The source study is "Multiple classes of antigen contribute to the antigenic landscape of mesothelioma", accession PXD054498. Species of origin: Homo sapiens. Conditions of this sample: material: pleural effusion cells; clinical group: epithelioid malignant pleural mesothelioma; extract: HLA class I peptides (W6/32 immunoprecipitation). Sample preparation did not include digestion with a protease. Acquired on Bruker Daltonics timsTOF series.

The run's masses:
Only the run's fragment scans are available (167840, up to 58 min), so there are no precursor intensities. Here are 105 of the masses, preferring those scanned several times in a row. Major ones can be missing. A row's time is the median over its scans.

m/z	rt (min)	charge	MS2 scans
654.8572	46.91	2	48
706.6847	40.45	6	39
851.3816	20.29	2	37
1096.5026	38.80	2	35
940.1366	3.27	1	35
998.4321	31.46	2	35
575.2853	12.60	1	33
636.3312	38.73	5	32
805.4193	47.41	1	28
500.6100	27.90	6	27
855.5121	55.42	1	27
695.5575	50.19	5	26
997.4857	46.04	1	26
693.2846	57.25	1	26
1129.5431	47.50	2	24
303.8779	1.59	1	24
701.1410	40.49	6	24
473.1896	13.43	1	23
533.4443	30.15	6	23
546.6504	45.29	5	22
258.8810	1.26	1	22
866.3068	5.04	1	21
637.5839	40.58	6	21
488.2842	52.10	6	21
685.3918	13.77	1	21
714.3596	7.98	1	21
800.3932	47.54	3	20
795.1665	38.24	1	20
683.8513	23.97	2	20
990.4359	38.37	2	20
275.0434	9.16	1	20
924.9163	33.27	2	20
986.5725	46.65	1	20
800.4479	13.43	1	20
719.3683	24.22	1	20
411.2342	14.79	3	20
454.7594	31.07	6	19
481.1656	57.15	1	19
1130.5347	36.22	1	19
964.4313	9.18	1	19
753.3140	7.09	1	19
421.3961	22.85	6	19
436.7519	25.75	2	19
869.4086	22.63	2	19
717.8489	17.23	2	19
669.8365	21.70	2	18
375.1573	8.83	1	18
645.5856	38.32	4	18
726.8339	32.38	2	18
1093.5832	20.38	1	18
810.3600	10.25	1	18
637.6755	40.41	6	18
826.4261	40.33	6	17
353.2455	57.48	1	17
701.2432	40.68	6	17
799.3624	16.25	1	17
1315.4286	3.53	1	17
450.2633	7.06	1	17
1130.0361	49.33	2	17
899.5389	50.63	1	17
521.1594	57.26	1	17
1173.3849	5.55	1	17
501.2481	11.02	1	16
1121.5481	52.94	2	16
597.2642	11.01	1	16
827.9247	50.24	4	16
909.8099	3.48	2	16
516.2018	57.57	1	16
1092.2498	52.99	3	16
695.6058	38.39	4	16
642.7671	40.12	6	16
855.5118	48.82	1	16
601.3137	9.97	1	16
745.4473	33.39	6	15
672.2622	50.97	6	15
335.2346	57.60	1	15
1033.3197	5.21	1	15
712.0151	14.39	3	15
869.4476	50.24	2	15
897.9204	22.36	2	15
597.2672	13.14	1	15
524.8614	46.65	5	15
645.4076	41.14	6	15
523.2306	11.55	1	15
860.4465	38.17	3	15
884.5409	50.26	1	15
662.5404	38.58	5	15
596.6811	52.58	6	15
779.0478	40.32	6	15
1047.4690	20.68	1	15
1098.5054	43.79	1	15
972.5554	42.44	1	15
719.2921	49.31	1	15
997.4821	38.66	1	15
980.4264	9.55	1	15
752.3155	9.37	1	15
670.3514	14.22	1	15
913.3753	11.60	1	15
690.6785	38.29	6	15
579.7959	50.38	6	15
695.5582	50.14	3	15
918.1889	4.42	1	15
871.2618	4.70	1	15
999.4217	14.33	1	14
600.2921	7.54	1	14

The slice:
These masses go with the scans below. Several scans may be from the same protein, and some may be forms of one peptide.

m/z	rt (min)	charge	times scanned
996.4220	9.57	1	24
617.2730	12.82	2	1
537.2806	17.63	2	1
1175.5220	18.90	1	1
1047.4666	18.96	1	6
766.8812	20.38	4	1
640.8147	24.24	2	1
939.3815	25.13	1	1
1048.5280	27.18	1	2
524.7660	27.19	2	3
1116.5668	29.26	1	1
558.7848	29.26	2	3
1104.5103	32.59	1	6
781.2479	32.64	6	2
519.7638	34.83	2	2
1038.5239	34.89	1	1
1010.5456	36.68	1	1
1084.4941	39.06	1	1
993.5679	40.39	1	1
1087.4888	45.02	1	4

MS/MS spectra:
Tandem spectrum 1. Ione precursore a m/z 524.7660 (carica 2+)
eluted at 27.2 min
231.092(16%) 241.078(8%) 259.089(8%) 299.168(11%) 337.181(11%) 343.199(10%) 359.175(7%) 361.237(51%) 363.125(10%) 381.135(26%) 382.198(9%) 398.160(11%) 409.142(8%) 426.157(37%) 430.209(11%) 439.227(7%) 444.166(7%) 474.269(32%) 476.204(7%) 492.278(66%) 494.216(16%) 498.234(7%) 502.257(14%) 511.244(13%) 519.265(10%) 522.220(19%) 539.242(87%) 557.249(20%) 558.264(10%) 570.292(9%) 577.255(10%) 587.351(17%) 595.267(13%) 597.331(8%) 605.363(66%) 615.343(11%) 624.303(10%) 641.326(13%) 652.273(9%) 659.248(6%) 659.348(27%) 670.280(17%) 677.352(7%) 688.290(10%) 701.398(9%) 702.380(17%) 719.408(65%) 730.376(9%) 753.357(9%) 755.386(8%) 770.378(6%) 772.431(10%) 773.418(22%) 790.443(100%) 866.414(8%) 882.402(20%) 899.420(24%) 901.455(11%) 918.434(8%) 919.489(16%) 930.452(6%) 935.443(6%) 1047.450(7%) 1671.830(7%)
Identified fragments:
* 361.24 = y3
* 492.28 = y4
* 605.36 = y5
* 719.41 = y6
* 790.44 = y7
* 919.49 = y8
* 259.09 = b2
* 444.17 = b4
* 557.25 = b5
* 688.29 = b6
* 474.27 = y4-H2O
* 587.35 = y5-H2O
* 701.40 = y6-H2O
* 702.38 = y6-NH3
* 772.43 = y7-H2O
* 773.42 = y7-NH3
* 901.46 = y8-H2O
* 241.08 = b2-H2O
* 426.16 = b4-H2O
* 539.24 = b5-H2O
* 670.28 = b6-H2O
* 899.42 = b8-H2O
* 231.09 = a2
* 299.17 = int. ANL
* 359.18 = int. NLM
* 430.21 = int. ANLM
Putative peptide: EEANLMKTL
Reliability: 99%

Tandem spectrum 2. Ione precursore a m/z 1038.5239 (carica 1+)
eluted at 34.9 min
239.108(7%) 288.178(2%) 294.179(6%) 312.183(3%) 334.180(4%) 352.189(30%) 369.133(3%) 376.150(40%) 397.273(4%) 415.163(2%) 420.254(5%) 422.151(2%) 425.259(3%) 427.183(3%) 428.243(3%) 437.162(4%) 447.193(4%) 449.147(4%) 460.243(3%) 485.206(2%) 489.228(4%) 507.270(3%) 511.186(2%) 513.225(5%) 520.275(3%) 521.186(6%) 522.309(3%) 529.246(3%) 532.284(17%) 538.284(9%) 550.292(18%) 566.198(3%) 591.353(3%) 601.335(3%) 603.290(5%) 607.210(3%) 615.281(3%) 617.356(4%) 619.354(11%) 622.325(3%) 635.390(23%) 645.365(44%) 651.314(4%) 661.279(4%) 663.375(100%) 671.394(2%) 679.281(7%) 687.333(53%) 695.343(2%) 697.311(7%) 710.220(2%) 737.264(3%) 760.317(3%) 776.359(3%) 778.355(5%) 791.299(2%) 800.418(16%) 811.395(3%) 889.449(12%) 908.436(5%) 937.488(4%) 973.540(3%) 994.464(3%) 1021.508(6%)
Identified fragments:
* 376.15 = y3
* 489.23 = y4
* 687.33 = y6
* 800.42 = y7
* 937.49 = y8
* 239.11 = b2
* 352.19 = b3
* 550.29 = b5
* 663.38 = b6
* 889.45 = b8
* 532.28 = b5-H2O
* 645.37 = b6-H2O
* 1021.51 = p-NH3
* 294.18 = int. LPT-H2O
* 312.18 = int. LPT
* 538.28 = int. PTIPE
Putative peptide: THLPTIPEM
Reliability: 99%

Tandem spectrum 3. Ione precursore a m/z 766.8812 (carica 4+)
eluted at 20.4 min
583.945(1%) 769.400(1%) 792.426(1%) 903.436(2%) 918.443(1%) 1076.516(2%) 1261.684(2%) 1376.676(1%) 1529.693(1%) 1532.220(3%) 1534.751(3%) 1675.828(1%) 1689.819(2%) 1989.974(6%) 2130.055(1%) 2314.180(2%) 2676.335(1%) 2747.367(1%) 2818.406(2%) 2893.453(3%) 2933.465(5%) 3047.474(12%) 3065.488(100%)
Identified fragments: nothing assigned
Putative peptide: no confident match

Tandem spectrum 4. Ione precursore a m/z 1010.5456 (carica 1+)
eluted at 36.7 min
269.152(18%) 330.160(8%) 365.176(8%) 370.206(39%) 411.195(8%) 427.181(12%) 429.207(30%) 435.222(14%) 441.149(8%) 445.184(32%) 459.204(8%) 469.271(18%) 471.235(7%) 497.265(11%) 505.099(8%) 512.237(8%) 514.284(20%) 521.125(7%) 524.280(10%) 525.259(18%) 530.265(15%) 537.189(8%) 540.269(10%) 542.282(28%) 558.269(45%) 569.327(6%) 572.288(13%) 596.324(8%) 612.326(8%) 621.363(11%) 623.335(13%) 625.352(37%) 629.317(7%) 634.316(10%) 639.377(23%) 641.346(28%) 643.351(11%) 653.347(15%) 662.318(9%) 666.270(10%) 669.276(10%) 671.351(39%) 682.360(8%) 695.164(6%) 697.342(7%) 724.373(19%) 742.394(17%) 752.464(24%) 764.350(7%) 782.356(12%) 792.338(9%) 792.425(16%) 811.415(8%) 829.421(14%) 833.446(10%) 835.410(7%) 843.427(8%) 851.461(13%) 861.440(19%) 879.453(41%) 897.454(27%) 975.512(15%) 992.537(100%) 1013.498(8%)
Identified fragments:
* 370.21 = y3
* 469.27 = y4
* 639.38 = y6
* 752.46 = y7
* 542.28 = b5
* 641.35 = b6
* 742.39 = b7
* 879.45 = b8
* 621.36 = y6-H2O
* 623.34 = b6-H2O
* 724.37 = b7-H2O
* 861.44 = b8-H2O
* 514.28 = a5
* 851.46 = a8
* 992.54 = p-H2O
Putative peptide: EELGLVTHL
Reliability: 99%

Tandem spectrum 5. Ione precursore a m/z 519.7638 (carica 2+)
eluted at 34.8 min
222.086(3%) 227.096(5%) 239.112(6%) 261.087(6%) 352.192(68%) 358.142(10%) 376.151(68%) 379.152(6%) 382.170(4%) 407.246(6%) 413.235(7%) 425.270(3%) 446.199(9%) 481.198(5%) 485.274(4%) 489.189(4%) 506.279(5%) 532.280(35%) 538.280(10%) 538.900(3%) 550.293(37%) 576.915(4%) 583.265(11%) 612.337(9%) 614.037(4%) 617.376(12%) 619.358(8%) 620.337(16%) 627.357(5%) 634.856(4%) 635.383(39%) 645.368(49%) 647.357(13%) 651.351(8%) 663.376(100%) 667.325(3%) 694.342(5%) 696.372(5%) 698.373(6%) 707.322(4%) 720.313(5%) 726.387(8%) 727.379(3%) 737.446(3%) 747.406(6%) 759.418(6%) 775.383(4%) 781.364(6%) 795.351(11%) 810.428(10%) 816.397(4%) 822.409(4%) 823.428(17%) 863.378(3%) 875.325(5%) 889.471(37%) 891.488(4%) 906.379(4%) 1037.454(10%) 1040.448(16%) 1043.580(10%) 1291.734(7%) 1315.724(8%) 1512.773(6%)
Same neutral mass as scan 2, at another charge and at about the same time. Shared peaks include that scan's b2, b3, b5, b6 and y3.
Identified fragments:
* 376.15 = y3
* 239.11 = b2
* 352.19 = b3
* 550.29 = b5
* 663.38 = b6
* 889.47 = b8
* 261.09 = y2-H2O
* 358.14 = y3-H2O
* 532.28 = b5-H2O
* 645.37 = b6-H2O
* 635.38 = a6
* 227.10 = int. PE
* 425.27 = int. LPTI
* 538.28 = int. PTIPE
Putative peptide: THLPTIPEM
Reliability: 99%

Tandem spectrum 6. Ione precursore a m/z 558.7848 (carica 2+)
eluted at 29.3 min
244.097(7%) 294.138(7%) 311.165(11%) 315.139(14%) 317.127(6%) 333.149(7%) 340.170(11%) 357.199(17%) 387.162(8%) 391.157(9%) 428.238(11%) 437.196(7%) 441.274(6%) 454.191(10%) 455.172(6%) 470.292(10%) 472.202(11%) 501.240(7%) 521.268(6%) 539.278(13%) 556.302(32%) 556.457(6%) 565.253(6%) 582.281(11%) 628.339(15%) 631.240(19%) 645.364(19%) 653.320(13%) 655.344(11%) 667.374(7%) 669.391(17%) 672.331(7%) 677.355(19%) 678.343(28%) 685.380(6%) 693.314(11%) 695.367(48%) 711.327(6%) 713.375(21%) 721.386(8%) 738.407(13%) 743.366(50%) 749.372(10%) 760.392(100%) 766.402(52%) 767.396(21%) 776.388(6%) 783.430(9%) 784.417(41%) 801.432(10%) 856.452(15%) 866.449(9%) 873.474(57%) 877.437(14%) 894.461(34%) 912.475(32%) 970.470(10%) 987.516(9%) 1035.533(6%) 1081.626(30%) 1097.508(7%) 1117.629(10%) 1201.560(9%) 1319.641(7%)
Identified fragments:
* 333.15 = y2
* 645.36 = y5
* 760.39 = y6
* 873.47 = y7
* 987.52 = y8
* 244.10 = b2
* 472.20 = b4
* 713.38 = b6
* 357.20 = b6++
* 784.42 = b7
* 912.48 = b8
* 315.14 = y2-H2O
* 387.16 = y3-NH3
* 628.34 = y5-NH3
* 743.37 = y6-NH3
* 856.45 = y7-NH3
* 428.24 = y7-H2O++
* 970.47 = y8-NH3
* 454.19 = b4-H2O
* 455.17 = b4-NH3
* 582.28 = b5-H2O
* 695.37 = b6-H2O
* 766.40 = b7-H2O
* 767.40 = b7-NH3
* 894.46 = b8-H2O
* 685.38 = a6
* 441.27 = int. KIAQ
* 470.29 = int. IDKI
Putative peptide: ENIDKIAQW
Reliability: 99%

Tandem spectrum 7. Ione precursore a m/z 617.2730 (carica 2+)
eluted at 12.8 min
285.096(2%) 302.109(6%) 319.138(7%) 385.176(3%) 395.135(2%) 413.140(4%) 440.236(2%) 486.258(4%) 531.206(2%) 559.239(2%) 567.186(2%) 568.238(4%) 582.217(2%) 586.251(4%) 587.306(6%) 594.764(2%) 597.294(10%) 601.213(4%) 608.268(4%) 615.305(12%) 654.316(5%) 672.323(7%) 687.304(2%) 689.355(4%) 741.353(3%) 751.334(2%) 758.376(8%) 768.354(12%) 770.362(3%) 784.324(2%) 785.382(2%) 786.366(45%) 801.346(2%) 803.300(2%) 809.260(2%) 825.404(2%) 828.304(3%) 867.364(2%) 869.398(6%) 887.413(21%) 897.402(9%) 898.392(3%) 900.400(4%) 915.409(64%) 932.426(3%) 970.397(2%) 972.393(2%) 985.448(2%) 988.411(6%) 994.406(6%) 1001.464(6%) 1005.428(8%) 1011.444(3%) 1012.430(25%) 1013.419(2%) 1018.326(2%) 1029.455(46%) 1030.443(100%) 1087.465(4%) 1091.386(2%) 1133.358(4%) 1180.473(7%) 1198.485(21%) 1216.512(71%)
Identified fragments:
* 319.14 = y2
* 1005.43 = y8
* 486.26 = b4
* 615.31 = b5
* 672.32 = b6
* 786.37 = b7
* 915.41 = b8
* 1029.46 = b9
* 302.11 = y2-NH3
* 988.41 = y8-NH3
* 1087.47 = y9-NH3
* 597.29 = b5-H2O
* 654.32 = b6-H2O
* 768.35 = b7-H2O
* 385.18 = b7-NH3++
* 897.40 = b8-H2O
* 898.39 = b8-NH3
* 1011.44 = b9-H2O
* 1012.43 = b9-NH3
* 587.31 = a5
* 758.38 = a7
* 887.41 = a8
* 1001.46 = a9
* 608.27 = p-H2O++
* 1013.42 = b9-NH3 isotope
Putative peptide: EVRTEGNENW
Reliability: 99%

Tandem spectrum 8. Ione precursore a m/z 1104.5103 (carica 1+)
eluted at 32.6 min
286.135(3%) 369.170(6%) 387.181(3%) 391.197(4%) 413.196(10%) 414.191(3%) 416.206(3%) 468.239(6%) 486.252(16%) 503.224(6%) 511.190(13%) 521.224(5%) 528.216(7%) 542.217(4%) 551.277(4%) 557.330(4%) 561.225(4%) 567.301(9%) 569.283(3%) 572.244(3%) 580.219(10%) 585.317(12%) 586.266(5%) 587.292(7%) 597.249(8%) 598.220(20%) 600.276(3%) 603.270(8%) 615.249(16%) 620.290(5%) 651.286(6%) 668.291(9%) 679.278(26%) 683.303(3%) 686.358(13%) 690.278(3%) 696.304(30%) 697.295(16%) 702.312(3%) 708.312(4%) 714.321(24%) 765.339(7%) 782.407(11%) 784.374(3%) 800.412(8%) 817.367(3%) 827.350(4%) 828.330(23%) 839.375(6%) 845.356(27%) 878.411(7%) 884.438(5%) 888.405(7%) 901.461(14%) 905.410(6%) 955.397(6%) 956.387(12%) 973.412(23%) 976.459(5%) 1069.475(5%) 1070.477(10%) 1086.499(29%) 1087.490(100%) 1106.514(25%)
Identified fragments:
* 391.20 = y3
* 839.38 = y7
* 976.46 = y8
* 413.20 = b3
* 528.22 = b4
* 615.25 = b5
* 714.32 = b6
* 845.36 = b7
* 973.41 = b8
* 511.19 = b4-NH3
* 597.25 = b5-H2O
* 598.22 = b5-NH3
* 696.30 = b6-H2O
* 697.30 = b6-NH3
* 827.35 = b7-H2O
* 828.33 = b7-NH3
* 955.40 = b8-H2O
* 956.39 = b8-NH3
* 817.37 = a7
* 1086.50 = p-H2O
* 1087.49 = p-NH3
Putative peptide: QHFDSVMQL
Reliability: 99%

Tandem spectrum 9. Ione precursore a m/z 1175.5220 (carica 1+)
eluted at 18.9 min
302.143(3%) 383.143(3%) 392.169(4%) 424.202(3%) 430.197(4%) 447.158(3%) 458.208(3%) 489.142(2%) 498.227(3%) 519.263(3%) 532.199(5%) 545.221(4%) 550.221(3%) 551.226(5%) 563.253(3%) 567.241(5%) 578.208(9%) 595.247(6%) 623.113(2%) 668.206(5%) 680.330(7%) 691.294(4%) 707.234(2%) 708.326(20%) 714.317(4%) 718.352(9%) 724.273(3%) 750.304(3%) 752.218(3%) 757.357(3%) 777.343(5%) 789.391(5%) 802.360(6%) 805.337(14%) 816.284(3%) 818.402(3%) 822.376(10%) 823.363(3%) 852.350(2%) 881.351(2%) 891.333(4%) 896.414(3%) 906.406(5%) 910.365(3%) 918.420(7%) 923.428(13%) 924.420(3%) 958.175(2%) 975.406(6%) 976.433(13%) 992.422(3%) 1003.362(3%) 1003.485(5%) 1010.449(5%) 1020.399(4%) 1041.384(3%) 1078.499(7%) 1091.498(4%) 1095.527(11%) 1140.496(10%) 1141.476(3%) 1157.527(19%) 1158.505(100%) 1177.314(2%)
Identified fragments:
* 718.35 = y6
* 789.39 = y7
* 918.42 = y8
* 595.25 = b5
* 708.33 = b6
* 822.38 = b7
* 923.43 = b8
* 1010.45 = b9
* 578.21 = b5-NH3
* 691.29 = b6-NH3
* 805.34 = b7-NH3
* 906.41 = b8-NH3
* 992.42 = b9-H2O
* 680.33 = a6
* 1157.53 = p-H2O
* 1158.51 = p-NH3
* 924.42 = b8 isotope
Putative peptide: QEEAHLNTSF
Reliability: 99%

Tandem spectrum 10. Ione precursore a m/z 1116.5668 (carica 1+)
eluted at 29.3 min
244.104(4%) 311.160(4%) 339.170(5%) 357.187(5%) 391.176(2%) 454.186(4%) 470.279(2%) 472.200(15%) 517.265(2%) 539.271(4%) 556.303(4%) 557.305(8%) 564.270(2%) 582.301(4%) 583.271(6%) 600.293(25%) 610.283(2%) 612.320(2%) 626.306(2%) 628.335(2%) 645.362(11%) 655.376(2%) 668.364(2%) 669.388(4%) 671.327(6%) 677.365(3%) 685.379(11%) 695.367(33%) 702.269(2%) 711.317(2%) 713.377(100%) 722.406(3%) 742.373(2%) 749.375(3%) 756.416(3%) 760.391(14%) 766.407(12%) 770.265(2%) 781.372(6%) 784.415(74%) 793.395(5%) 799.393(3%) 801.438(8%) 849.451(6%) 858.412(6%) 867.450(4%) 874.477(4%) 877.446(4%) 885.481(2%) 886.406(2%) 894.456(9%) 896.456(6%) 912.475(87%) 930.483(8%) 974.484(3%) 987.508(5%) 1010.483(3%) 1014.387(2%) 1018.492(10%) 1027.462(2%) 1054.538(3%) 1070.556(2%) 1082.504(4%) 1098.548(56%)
Same neutral mass as scan 6, in a different charge state and at about the same time. The peaks in common include that scan's b4, b6, b7, b8, y5, y6 and y8.
Identified fragments:
* 517.27 = y4
* 645.36 = y5
* 760.39 = y6
* 987.51 = y8
* 472.20 = b4
* 600.29 = b5
* 713.38 = b6
* 784.42 = b7
* 912.48 = b8
* 628.34 = y5-NH3
* 742.37 = y6-H2O
* 454.19 = b4-H2O
* 583.27 = b5-NH3
* 695.37 = b6-H2O
* 766.41 = b7-H2O
* 894.46 = b8-H2O
* 685.38 = a6
* 756.42 = a7
* 1098.55 = p-H2O
Putative peptide: ENIDKIAQW
Reliability: 99%

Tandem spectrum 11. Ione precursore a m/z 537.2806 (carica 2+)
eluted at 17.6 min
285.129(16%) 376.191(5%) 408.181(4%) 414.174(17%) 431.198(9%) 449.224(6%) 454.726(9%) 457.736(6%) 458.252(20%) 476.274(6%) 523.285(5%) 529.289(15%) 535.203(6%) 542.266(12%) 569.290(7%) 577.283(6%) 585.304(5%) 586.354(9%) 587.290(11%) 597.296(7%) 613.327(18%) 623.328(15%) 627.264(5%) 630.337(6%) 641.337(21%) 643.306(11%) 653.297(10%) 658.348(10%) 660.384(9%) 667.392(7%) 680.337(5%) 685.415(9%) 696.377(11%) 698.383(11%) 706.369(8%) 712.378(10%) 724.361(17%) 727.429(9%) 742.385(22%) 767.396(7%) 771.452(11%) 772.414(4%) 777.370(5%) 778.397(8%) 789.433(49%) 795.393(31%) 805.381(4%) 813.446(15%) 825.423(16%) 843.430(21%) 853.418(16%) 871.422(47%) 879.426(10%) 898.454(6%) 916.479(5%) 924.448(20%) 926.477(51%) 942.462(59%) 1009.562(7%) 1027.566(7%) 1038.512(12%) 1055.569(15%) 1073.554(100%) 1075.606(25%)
Identified fragments:
* 660.38 = y6
* 789.43 = y7
* 926.48 = y8
* 285.13 = b2
* 414.17 = b3
* 542.27 = b4
* 641.34 = b5
* 742.39 = b6
* 871.42 = b7
* 942.46 = b8
* 772.41 = y7-NH3
* 623.33 = b5-H2O
* 724.36 = b6-H2O
* 853.42 = b7-H2O
* 924.45 = b8-H2O
* 843.43 = a7
* 1073.55 = p
* 458.25 = int. EKVT
Putative peptide: FHEKVTEAL
Reliability: 99%

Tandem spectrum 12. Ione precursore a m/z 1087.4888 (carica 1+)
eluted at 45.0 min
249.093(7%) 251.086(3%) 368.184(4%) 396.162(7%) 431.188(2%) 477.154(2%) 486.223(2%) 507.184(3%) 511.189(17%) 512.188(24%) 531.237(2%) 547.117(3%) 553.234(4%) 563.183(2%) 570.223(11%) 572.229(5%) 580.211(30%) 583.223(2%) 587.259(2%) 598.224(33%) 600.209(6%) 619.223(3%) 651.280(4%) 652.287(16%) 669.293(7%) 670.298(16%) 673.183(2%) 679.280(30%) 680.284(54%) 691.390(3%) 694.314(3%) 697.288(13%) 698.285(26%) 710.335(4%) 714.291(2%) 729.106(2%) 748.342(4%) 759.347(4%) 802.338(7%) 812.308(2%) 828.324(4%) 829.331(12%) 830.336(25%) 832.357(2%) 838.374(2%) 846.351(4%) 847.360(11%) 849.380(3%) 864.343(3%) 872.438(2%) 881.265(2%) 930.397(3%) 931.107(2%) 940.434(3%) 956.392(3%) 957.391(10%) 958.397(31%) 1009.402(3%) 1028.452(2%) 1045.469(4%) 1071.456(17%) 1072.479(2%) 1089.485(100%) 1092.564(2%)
Against scan 8, this peptide measures about 17.02 Da lighter. Shifted by that mass: that scan's b4 to 511.19, b5 to 598.22, b6 to 697.29, b7 to 828.32, b8 to 956.39.
Identified fragments:
* 249.09 = b2
* 396.16 = b3
* 511.19 = b4
* 598.22 = b5
* 697.29 = b6
* 828.32 = b7
* 956.39 = b8
* 580.21 = b5-H2O
* 679.28 = b6-H2O
* 570.22 = a5
* 669.29 = a6
Putative peptide: [Gln->pyro-Glu]-QHFDSVMQL
Reliability: 99%

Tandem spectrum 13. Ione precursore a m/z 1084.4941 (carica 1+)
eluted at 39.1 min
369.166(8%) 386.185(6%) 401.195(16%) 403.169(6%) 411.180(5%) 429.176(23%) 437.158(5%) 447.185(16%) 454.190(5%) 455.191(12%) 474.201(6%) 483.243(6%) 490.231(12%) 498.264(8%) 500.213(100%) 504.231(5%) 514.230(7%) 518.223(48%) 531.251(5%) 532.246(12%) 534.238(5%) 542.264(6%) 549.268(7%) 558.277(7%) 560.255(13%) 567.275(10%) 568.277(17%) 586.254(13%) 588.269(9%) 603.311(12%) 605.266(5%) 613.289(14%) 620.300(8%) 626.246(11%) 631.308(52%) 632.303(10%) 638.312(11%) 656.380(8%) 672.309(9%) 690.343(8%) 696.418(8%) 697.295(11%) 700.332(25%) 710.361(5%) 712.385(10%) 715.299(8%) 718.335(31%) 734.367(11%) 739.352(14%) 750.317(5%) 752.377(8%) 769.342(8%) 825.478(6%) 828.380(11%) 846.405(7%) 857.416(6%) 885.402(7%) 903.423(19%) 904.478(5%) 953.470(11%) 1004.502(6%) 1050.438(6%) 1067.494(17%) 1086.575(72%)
Identified fragments:
* 454.19 = y4
* 567.28 = y5
* 638.31 = y6
* 739.35 = y7
* 447.19 = b4
* 518.22 = b5
* 631.31 = b6
* 718.34 = b7
* 846.41 = b8
* 903.42 = b9
* 549.27 = y5-H2O
* 620.30 = y6-H2O
* 500.21 = b5-H2O
* 613.29 = b6-H2O
* 700.33 = b7-H2O
* 828.38 = b8-H2O
* 885.40 = b9-H2O
* 490.23 = a5
* 603.31 = a6
* 690.34 = a7
* 632.30 = b6 isotope
Putative peptide: DVMTALSQGY
Reliability: 99%

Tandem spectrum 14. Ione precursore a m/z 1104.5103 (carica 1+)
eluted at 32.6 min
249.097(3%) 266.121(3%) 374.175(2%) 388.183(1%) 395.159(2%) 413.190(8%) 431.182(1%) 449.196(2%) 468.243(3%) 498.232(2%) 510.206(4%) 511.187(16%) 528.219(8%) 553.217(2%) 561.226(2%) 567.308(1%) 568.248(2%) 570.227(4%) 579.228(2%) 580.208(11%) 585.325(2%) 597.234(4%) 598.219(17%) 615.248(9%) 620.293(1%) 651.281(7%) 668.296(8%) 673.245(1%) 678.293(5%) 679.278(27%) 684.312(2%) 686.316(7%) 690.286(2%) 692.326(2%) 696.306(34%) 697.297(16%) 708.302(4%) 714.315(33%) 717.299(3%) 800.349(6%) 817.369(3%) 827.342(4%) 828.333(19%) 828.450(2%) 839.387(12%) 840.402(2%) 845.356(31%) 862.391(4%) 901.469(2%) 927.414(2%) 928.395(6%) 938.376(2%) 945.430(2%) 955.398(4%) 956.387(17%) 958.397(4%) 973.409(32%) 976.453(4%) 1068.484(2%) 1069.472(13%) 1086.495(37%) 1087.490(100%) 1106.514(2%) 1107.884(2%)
The same precursor as scan 8 and at about the same time. Shared peaks include scan 8's b3, b4, b5, b6, b7, b8, y7 and y8.
Identified fragments:
* 692.33 = y6
* 839.39 = y7
* 976.45 = y8
* 266.12 = b2
* 413.19 = b3
* 528.22 = b4
* 615.25 = b5
* 714.32 = b6
* 845.36 = b7
* 973.41 = b8
* 510.21 = b4-H2O
* 511.19 = b4-NH3
* 597.23 = b5-H2O
* 598.22 = b5-NH3
* 696.31 = b6-H2O
* 697.30 = b6-NH3
* 827.34 = b7-H2O
* 828.33 = b7-NH3
* 955.40 = b8-H2O
* 956.39 = b8-NH3
* 686.32 = a6
* 817.37 = a7
* 945.43 = a8
* 1086.50 = p-H2O
* 1087.49 = p-NH3
* 449.20 = int. FDSV
* 840.40 = y7 isotope
Putative peptide: QHFDSVMQL
Reliability: 99%

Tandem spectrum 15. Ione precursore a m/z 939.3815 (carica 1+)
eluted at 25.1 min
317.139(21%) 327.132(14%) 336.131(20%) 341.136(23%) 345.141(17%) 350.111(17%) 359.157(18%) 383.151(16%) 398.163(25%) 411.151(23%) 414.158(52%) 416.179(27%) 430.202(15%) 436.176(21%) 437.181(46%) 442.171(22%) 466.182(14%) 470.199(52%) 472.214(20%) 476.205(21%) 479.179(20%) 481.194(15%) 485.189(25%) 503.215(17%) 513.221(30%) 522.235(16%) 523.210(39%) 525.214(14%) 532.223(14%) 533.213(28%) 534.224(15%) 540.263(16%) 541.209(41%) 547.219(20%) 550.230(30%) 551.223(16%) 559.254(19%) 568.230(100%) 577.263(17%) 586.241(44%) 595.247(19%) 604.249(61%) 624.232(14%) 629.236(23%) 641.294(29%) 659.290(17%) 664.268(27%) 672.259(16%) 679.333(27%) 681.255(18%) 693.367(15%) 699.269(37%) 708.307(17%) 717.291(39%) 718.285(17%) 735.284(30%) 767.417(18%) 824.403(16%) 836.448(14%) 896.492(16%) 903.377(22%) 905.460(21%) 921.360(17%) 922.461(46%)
Identified fragments:
* 336.13 = y2
* 437.18 = y3
* 595.25 = y5
* 345.14 = b4
* 416.18 = b5
* 503.22 = b6
* 604.25 = b7
* 735.28 = b8
* 577.26 = y5-H2O
* 664.27 = y6-H2O
* 327.13 = b4-H2O
* 398.16 = b5-H2O
* 485.19 = b6-H2O
* 586.24 = b7-H2O
* 717.29 = b8-H2O
* 317.14 = a4
* 921.36 = p-H2O
* 359.16 = int. EASA
* 718.29 = b8-H2O isotope
Putative peptide: GEASASTMW
Reliability: 99%

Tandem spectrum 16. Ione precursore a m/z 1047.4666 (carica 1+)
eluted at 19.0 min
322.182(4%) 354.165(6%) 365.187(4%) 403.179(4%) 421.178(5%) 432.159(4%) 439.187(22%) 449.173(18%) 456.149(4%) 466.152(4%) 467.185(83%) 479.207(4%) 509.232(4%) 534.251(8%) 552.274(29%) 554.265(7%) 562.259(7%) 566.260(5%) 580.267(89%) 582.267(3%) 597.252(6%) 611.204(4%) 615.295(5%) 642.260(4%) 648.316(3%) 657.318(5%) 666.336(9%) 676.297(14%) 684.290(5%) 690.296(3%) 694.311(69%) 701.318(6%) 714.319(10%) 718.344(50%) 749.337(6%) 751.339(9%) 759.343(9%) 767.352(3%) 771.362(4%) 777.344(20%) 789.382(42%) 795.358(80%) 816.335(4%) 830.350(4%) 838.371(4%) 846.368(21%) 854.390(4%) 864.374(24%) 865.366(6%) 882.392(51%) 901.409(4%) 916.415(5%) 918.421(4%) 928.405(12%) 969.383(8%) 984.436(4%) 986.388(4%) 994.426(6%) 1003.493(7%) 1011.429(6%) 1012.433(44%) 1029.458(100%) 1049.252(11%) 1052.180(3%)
Compared with scan 9, this peptide measures about 128.06 Da lighter. Shared peaks include that scan's y6, y7 and y8. Moved by the same mass: that scan's b5 to 467.19 (b4 here), b6 to 580.27 (b5 here), b7 to 694.31 (b6 here), b8 to 795.36 (b7 here), b9 to 882.39 (b8 here).
Identified fragments:
* 354.17 = y3
* 718.34 = y6
* 789.38 = y7
* 918.42 = y8
* 467.19 = b4
* 580.27 = b5
* 694.31 = b6
* 795.36 = b7
* 882.39 = b8
* 701.32 = y6-NH3
* 771.36 = y7-H2O
* 901.41 = y8-NH3
* 449.17 = b4-H2O
* 562.26 = b5-H2O
* 676.30 = b6-H2O
* 777.34 = b7-H2O
* 864.37 = b8-H2O
* 865.37 = b8-NH3
* 439.19 = a4
* 552.27 = a5
* 767.35 = a7
* 854.39 = a8
* 1029.46 = p-H2O
* 322.18 = int. AHL
* 365.19 = int. HLN
Putative peptide: EEAHLNTSF
Reliability: 99%

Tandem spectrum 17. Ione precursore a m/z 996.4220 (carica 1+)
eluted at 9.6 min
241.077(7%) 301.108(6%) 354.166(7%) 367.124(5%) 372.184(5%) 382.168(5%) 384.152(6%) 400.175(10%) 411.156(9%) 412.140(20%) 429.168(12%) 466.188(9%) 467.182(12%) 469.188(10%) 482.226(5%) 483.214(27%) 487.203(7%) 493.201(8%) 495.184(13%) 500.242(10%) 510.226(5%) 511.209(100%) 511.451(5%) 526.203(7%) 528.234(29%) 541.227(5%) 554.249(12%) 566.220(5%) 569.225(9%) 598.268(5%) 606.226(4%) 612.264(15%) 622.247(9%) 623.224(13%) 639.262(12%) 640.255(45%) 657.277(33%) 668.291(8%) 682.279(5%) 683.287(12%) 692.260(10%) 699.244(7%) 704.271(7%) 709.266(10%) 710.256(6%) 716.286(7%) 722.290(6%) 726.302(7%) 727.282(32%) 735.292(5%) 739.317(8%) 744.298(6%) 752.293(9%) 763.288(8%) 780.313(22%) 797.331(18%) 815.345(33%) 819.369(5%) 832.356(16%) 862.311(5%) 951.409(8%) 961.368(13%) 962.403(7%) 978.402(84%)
Identified fragments:
* 469.19 = y4
* 739.32 = y7
* 429.17 = b4
* 528.23 = b5
* 657.28 = b6
* 815.35 = b8
* 722.29 = y7-NH3
* 411.16 = b4-H2O
* 412.14 = b4-NH3
* 510.23 = b5-H2O
* 511.21 = b5-NH3
* 639.26 = b6-H2O
* 640.26 = b6-NH3
* 726.30 = b7-H2O
* 727.28 = b7-NH3
* 797.33 = b8-H2O
* 500.24 = a5
* 978.40 = p-H2O
* 301.11 = int. EGN
* 400.18 = int. EGNV
Putative peptide: QEGNVESAY
Reliability: 99%

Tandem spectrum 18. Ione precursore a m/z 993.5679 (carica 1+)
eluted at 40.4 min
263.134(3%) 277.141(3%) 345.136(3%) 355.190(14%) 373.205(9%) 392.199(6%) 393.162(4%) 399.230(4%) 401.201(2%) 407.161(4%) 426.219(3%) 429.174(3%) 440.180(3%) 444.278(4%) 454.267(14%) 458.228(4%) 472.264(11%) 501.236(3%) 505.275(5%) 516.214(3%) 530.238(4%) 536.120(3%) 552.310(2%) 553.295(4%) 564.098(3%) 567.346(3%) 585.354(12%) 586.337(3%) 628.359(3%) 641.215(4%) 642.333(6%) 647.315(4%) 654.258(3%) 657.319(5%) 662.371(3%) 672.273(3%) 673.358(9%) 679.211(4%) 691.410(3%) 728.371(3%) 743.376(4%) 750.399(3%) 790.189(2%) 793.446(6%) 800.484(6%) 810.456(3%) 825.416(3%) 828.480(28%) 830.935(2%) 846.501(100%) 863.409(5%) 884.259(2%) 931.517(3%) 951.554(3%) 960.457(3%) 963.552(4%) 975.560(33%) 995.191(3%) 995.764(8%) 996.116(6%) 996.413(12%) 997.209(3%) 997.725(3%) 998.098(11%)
Identified fragments:
* 373.21 = b4
* 472.26 = b5
* 585.35 = b6
* 828.48 = b8
* 505.28 = y4-NH3
* 355.19 = b4-H2O
* 454.27 = b5-H2O
* 567.35 = b6-H2O
* 810.46 = b8-H2O
* 444.28 = a5
* 975.56 = p-H2O
Putative peptide: SVVSVISRF
Reliability: 98%

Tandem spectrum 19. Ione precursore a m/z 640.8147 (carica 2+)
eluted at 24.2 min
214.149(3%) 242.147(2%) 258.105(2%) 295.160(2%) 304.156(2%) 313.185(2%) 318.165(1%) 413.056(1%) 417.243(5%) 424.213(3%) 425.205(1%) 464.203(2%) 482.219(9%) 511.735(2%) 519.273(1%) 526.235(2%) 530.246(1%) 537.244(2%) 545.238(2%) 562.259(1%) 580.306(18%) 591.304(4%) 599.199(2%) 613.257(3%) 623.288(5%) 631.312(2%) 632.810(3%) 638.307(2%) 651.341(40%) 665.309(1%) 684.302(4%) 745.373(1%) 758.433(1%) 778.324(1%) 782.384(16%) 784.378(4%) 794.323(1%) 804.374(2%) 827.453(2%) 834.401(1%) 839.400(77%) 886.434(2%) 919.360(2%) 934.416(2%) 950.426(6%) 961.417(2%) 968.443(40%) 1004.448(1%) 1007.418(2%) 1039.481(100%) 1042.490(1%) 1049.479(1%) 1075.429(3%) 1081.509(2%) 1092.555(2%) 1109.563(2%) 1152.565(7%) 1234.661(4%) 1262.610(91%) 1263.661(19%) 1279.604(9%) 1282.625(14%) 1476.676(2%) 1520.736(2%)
Identified fragments:
* 304.16 = y2
* 417.24 = y3
* 580.31 = y4
* 651.34 = y5
* 782.38 = y6
* 839.40 = y7
* 968.44 = y8
* 1039.48 = y9
* 1152.57 = y10
* 242.15 = b2
* 313.19 = b3
* 950.43 = y8-H2O
* 511.74 = y9-NH3++
* 424.21 = b4-H2O
* 425.21 = b4-NH3
* 482.22 = b5-NH3
* 613.26 = b6-NH3
* 684.30 = b7-NH3
* 258.11 = int. AEG
Putative peptide: QIAEGMAYIER
Reliability: 99%

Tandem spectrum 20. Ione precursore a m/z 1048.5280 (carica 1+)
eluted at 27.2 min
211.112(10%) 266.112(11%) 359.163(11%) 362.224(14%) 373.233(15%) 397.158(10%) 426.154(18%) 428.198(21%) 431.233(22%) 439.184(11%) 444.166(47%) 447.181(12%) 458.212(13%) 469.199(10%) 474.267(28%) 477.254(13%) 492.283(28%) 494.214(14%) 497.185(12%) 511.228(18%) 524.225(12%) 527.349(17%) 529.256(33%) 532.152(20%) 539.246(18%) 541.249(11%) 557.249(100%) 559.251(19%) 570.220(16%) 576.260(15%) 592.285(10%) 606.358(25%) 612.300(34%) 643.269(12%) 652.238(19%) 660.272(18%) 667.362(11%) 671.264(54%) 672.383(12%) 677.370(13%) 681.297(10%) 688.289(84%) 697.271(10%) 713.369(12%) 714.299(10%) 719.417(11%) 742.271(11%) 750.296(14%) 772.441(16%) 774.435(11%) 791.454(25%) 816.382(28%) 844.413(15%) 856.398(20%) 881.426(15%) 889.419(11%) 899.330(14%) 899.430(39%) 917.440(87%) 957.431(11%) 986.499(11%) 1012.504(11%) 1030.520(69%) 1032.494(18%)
Same neutral mass as scan 1, in a different charge state and at about the same time. The peaks in common include that scan's b4, b5, b6, y4 and y6.
Identified fragments:
* 492.28 = y4
* 719.42 = y6
* 444.17 = b4
* 557.25 = b5
* 688.29 = b6
* 816.38 = b7
* 917.44 = b8
* 474.27 = y4-H2O
* 772.44 = y7-H2O
* 426.15 = b4-H2O
* 539.25 = b5-H2O
* 671.26 = b6-NH3
* 899.43 = b8-H2O
* 529.26 = a5
* 1030.52 = p-H2O
Putative peptide: EEANLMKTL
Reliability: 99%

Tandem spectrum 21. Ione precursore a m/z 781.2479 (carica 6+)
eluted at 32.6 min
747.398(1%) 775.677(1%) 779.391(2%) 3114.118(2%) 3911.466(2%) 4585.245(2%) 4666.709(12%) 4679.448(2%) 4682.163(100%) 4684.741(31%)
Identified fragments: nothing assigned
Putative peptide: not identified

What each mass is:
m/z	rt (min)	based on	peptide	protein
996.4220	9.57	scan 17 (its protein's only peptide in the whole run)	QEGNVESAY	MRPS21 (rests on one peptide)
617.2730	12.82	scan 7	EVRTEGNENW	CHST15
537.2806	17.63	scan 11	FHEKVTEAL	CHST15
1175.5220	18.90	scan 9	QEEAHLNTSF	MOB1A (or a close relative)
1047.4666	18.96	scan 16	EEAHLNTSF	MOB1A (or a close relative)
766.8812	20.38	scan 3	no label	-
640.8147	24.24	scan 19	QIAEGMAYIER	LYN (or a close relative)
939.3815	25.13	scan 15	GEASASTMW	CHST15
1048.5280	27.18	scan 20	EEANLMKTL	LYN
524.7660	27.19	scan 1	EEANLMKTL	LYN
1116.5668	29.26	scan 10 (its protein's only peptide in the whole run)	ENIDKIAQW	ARHGEF9 (or a close relative) (rests on one peptide)
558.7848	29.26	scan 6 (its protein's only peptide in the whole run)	ENIDKIAQW	ARHGEF9 (or a close relative) (rests on one peptide)
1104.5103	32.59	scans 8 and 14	QHFDSVMQL	MOB1A
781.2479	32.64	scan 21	no label	-
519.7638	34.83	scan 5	THLPTIPEM	CCNG1
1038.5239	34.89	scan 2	THLPTIPEM	CCNG1
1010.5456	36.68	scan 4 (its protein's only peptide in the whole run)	EELGLVTHL	NFKB2 (rests on one peptide)
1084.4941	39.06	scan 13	DVMTALSQGY	LYN
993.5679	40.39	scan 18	SVVSVISRF	DAD1
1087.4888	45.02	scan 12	[Gln->pyro-Glu]-QHFDSVMQL	MOB1A

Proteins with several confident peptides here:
- Scans 1, 13, 19 and 20: 3 peptides of Tyrosine-protein kinase Lyn (LYN, P07948). These scans cover residues 289-297, 350-360 and 451-460 of its 512 residues. 1 of the peptides could also come from a close relative.
- Scans 7, 11 and 15: 3 peptides of Carbohydrate sulfotransferase 15 (CHST15, Q7LFX5). These scans cover residues 59-68, 345-353 and 415-423 of its 561 residues.
- Scans 8, 9, 12, 14 and 16: 3 peptides of MOB kinase activator 1A (MOB1A, Q9H8S9). These scans cover residues 165-183 of its 216 residues. 2 of the peptides could also come from a close relative.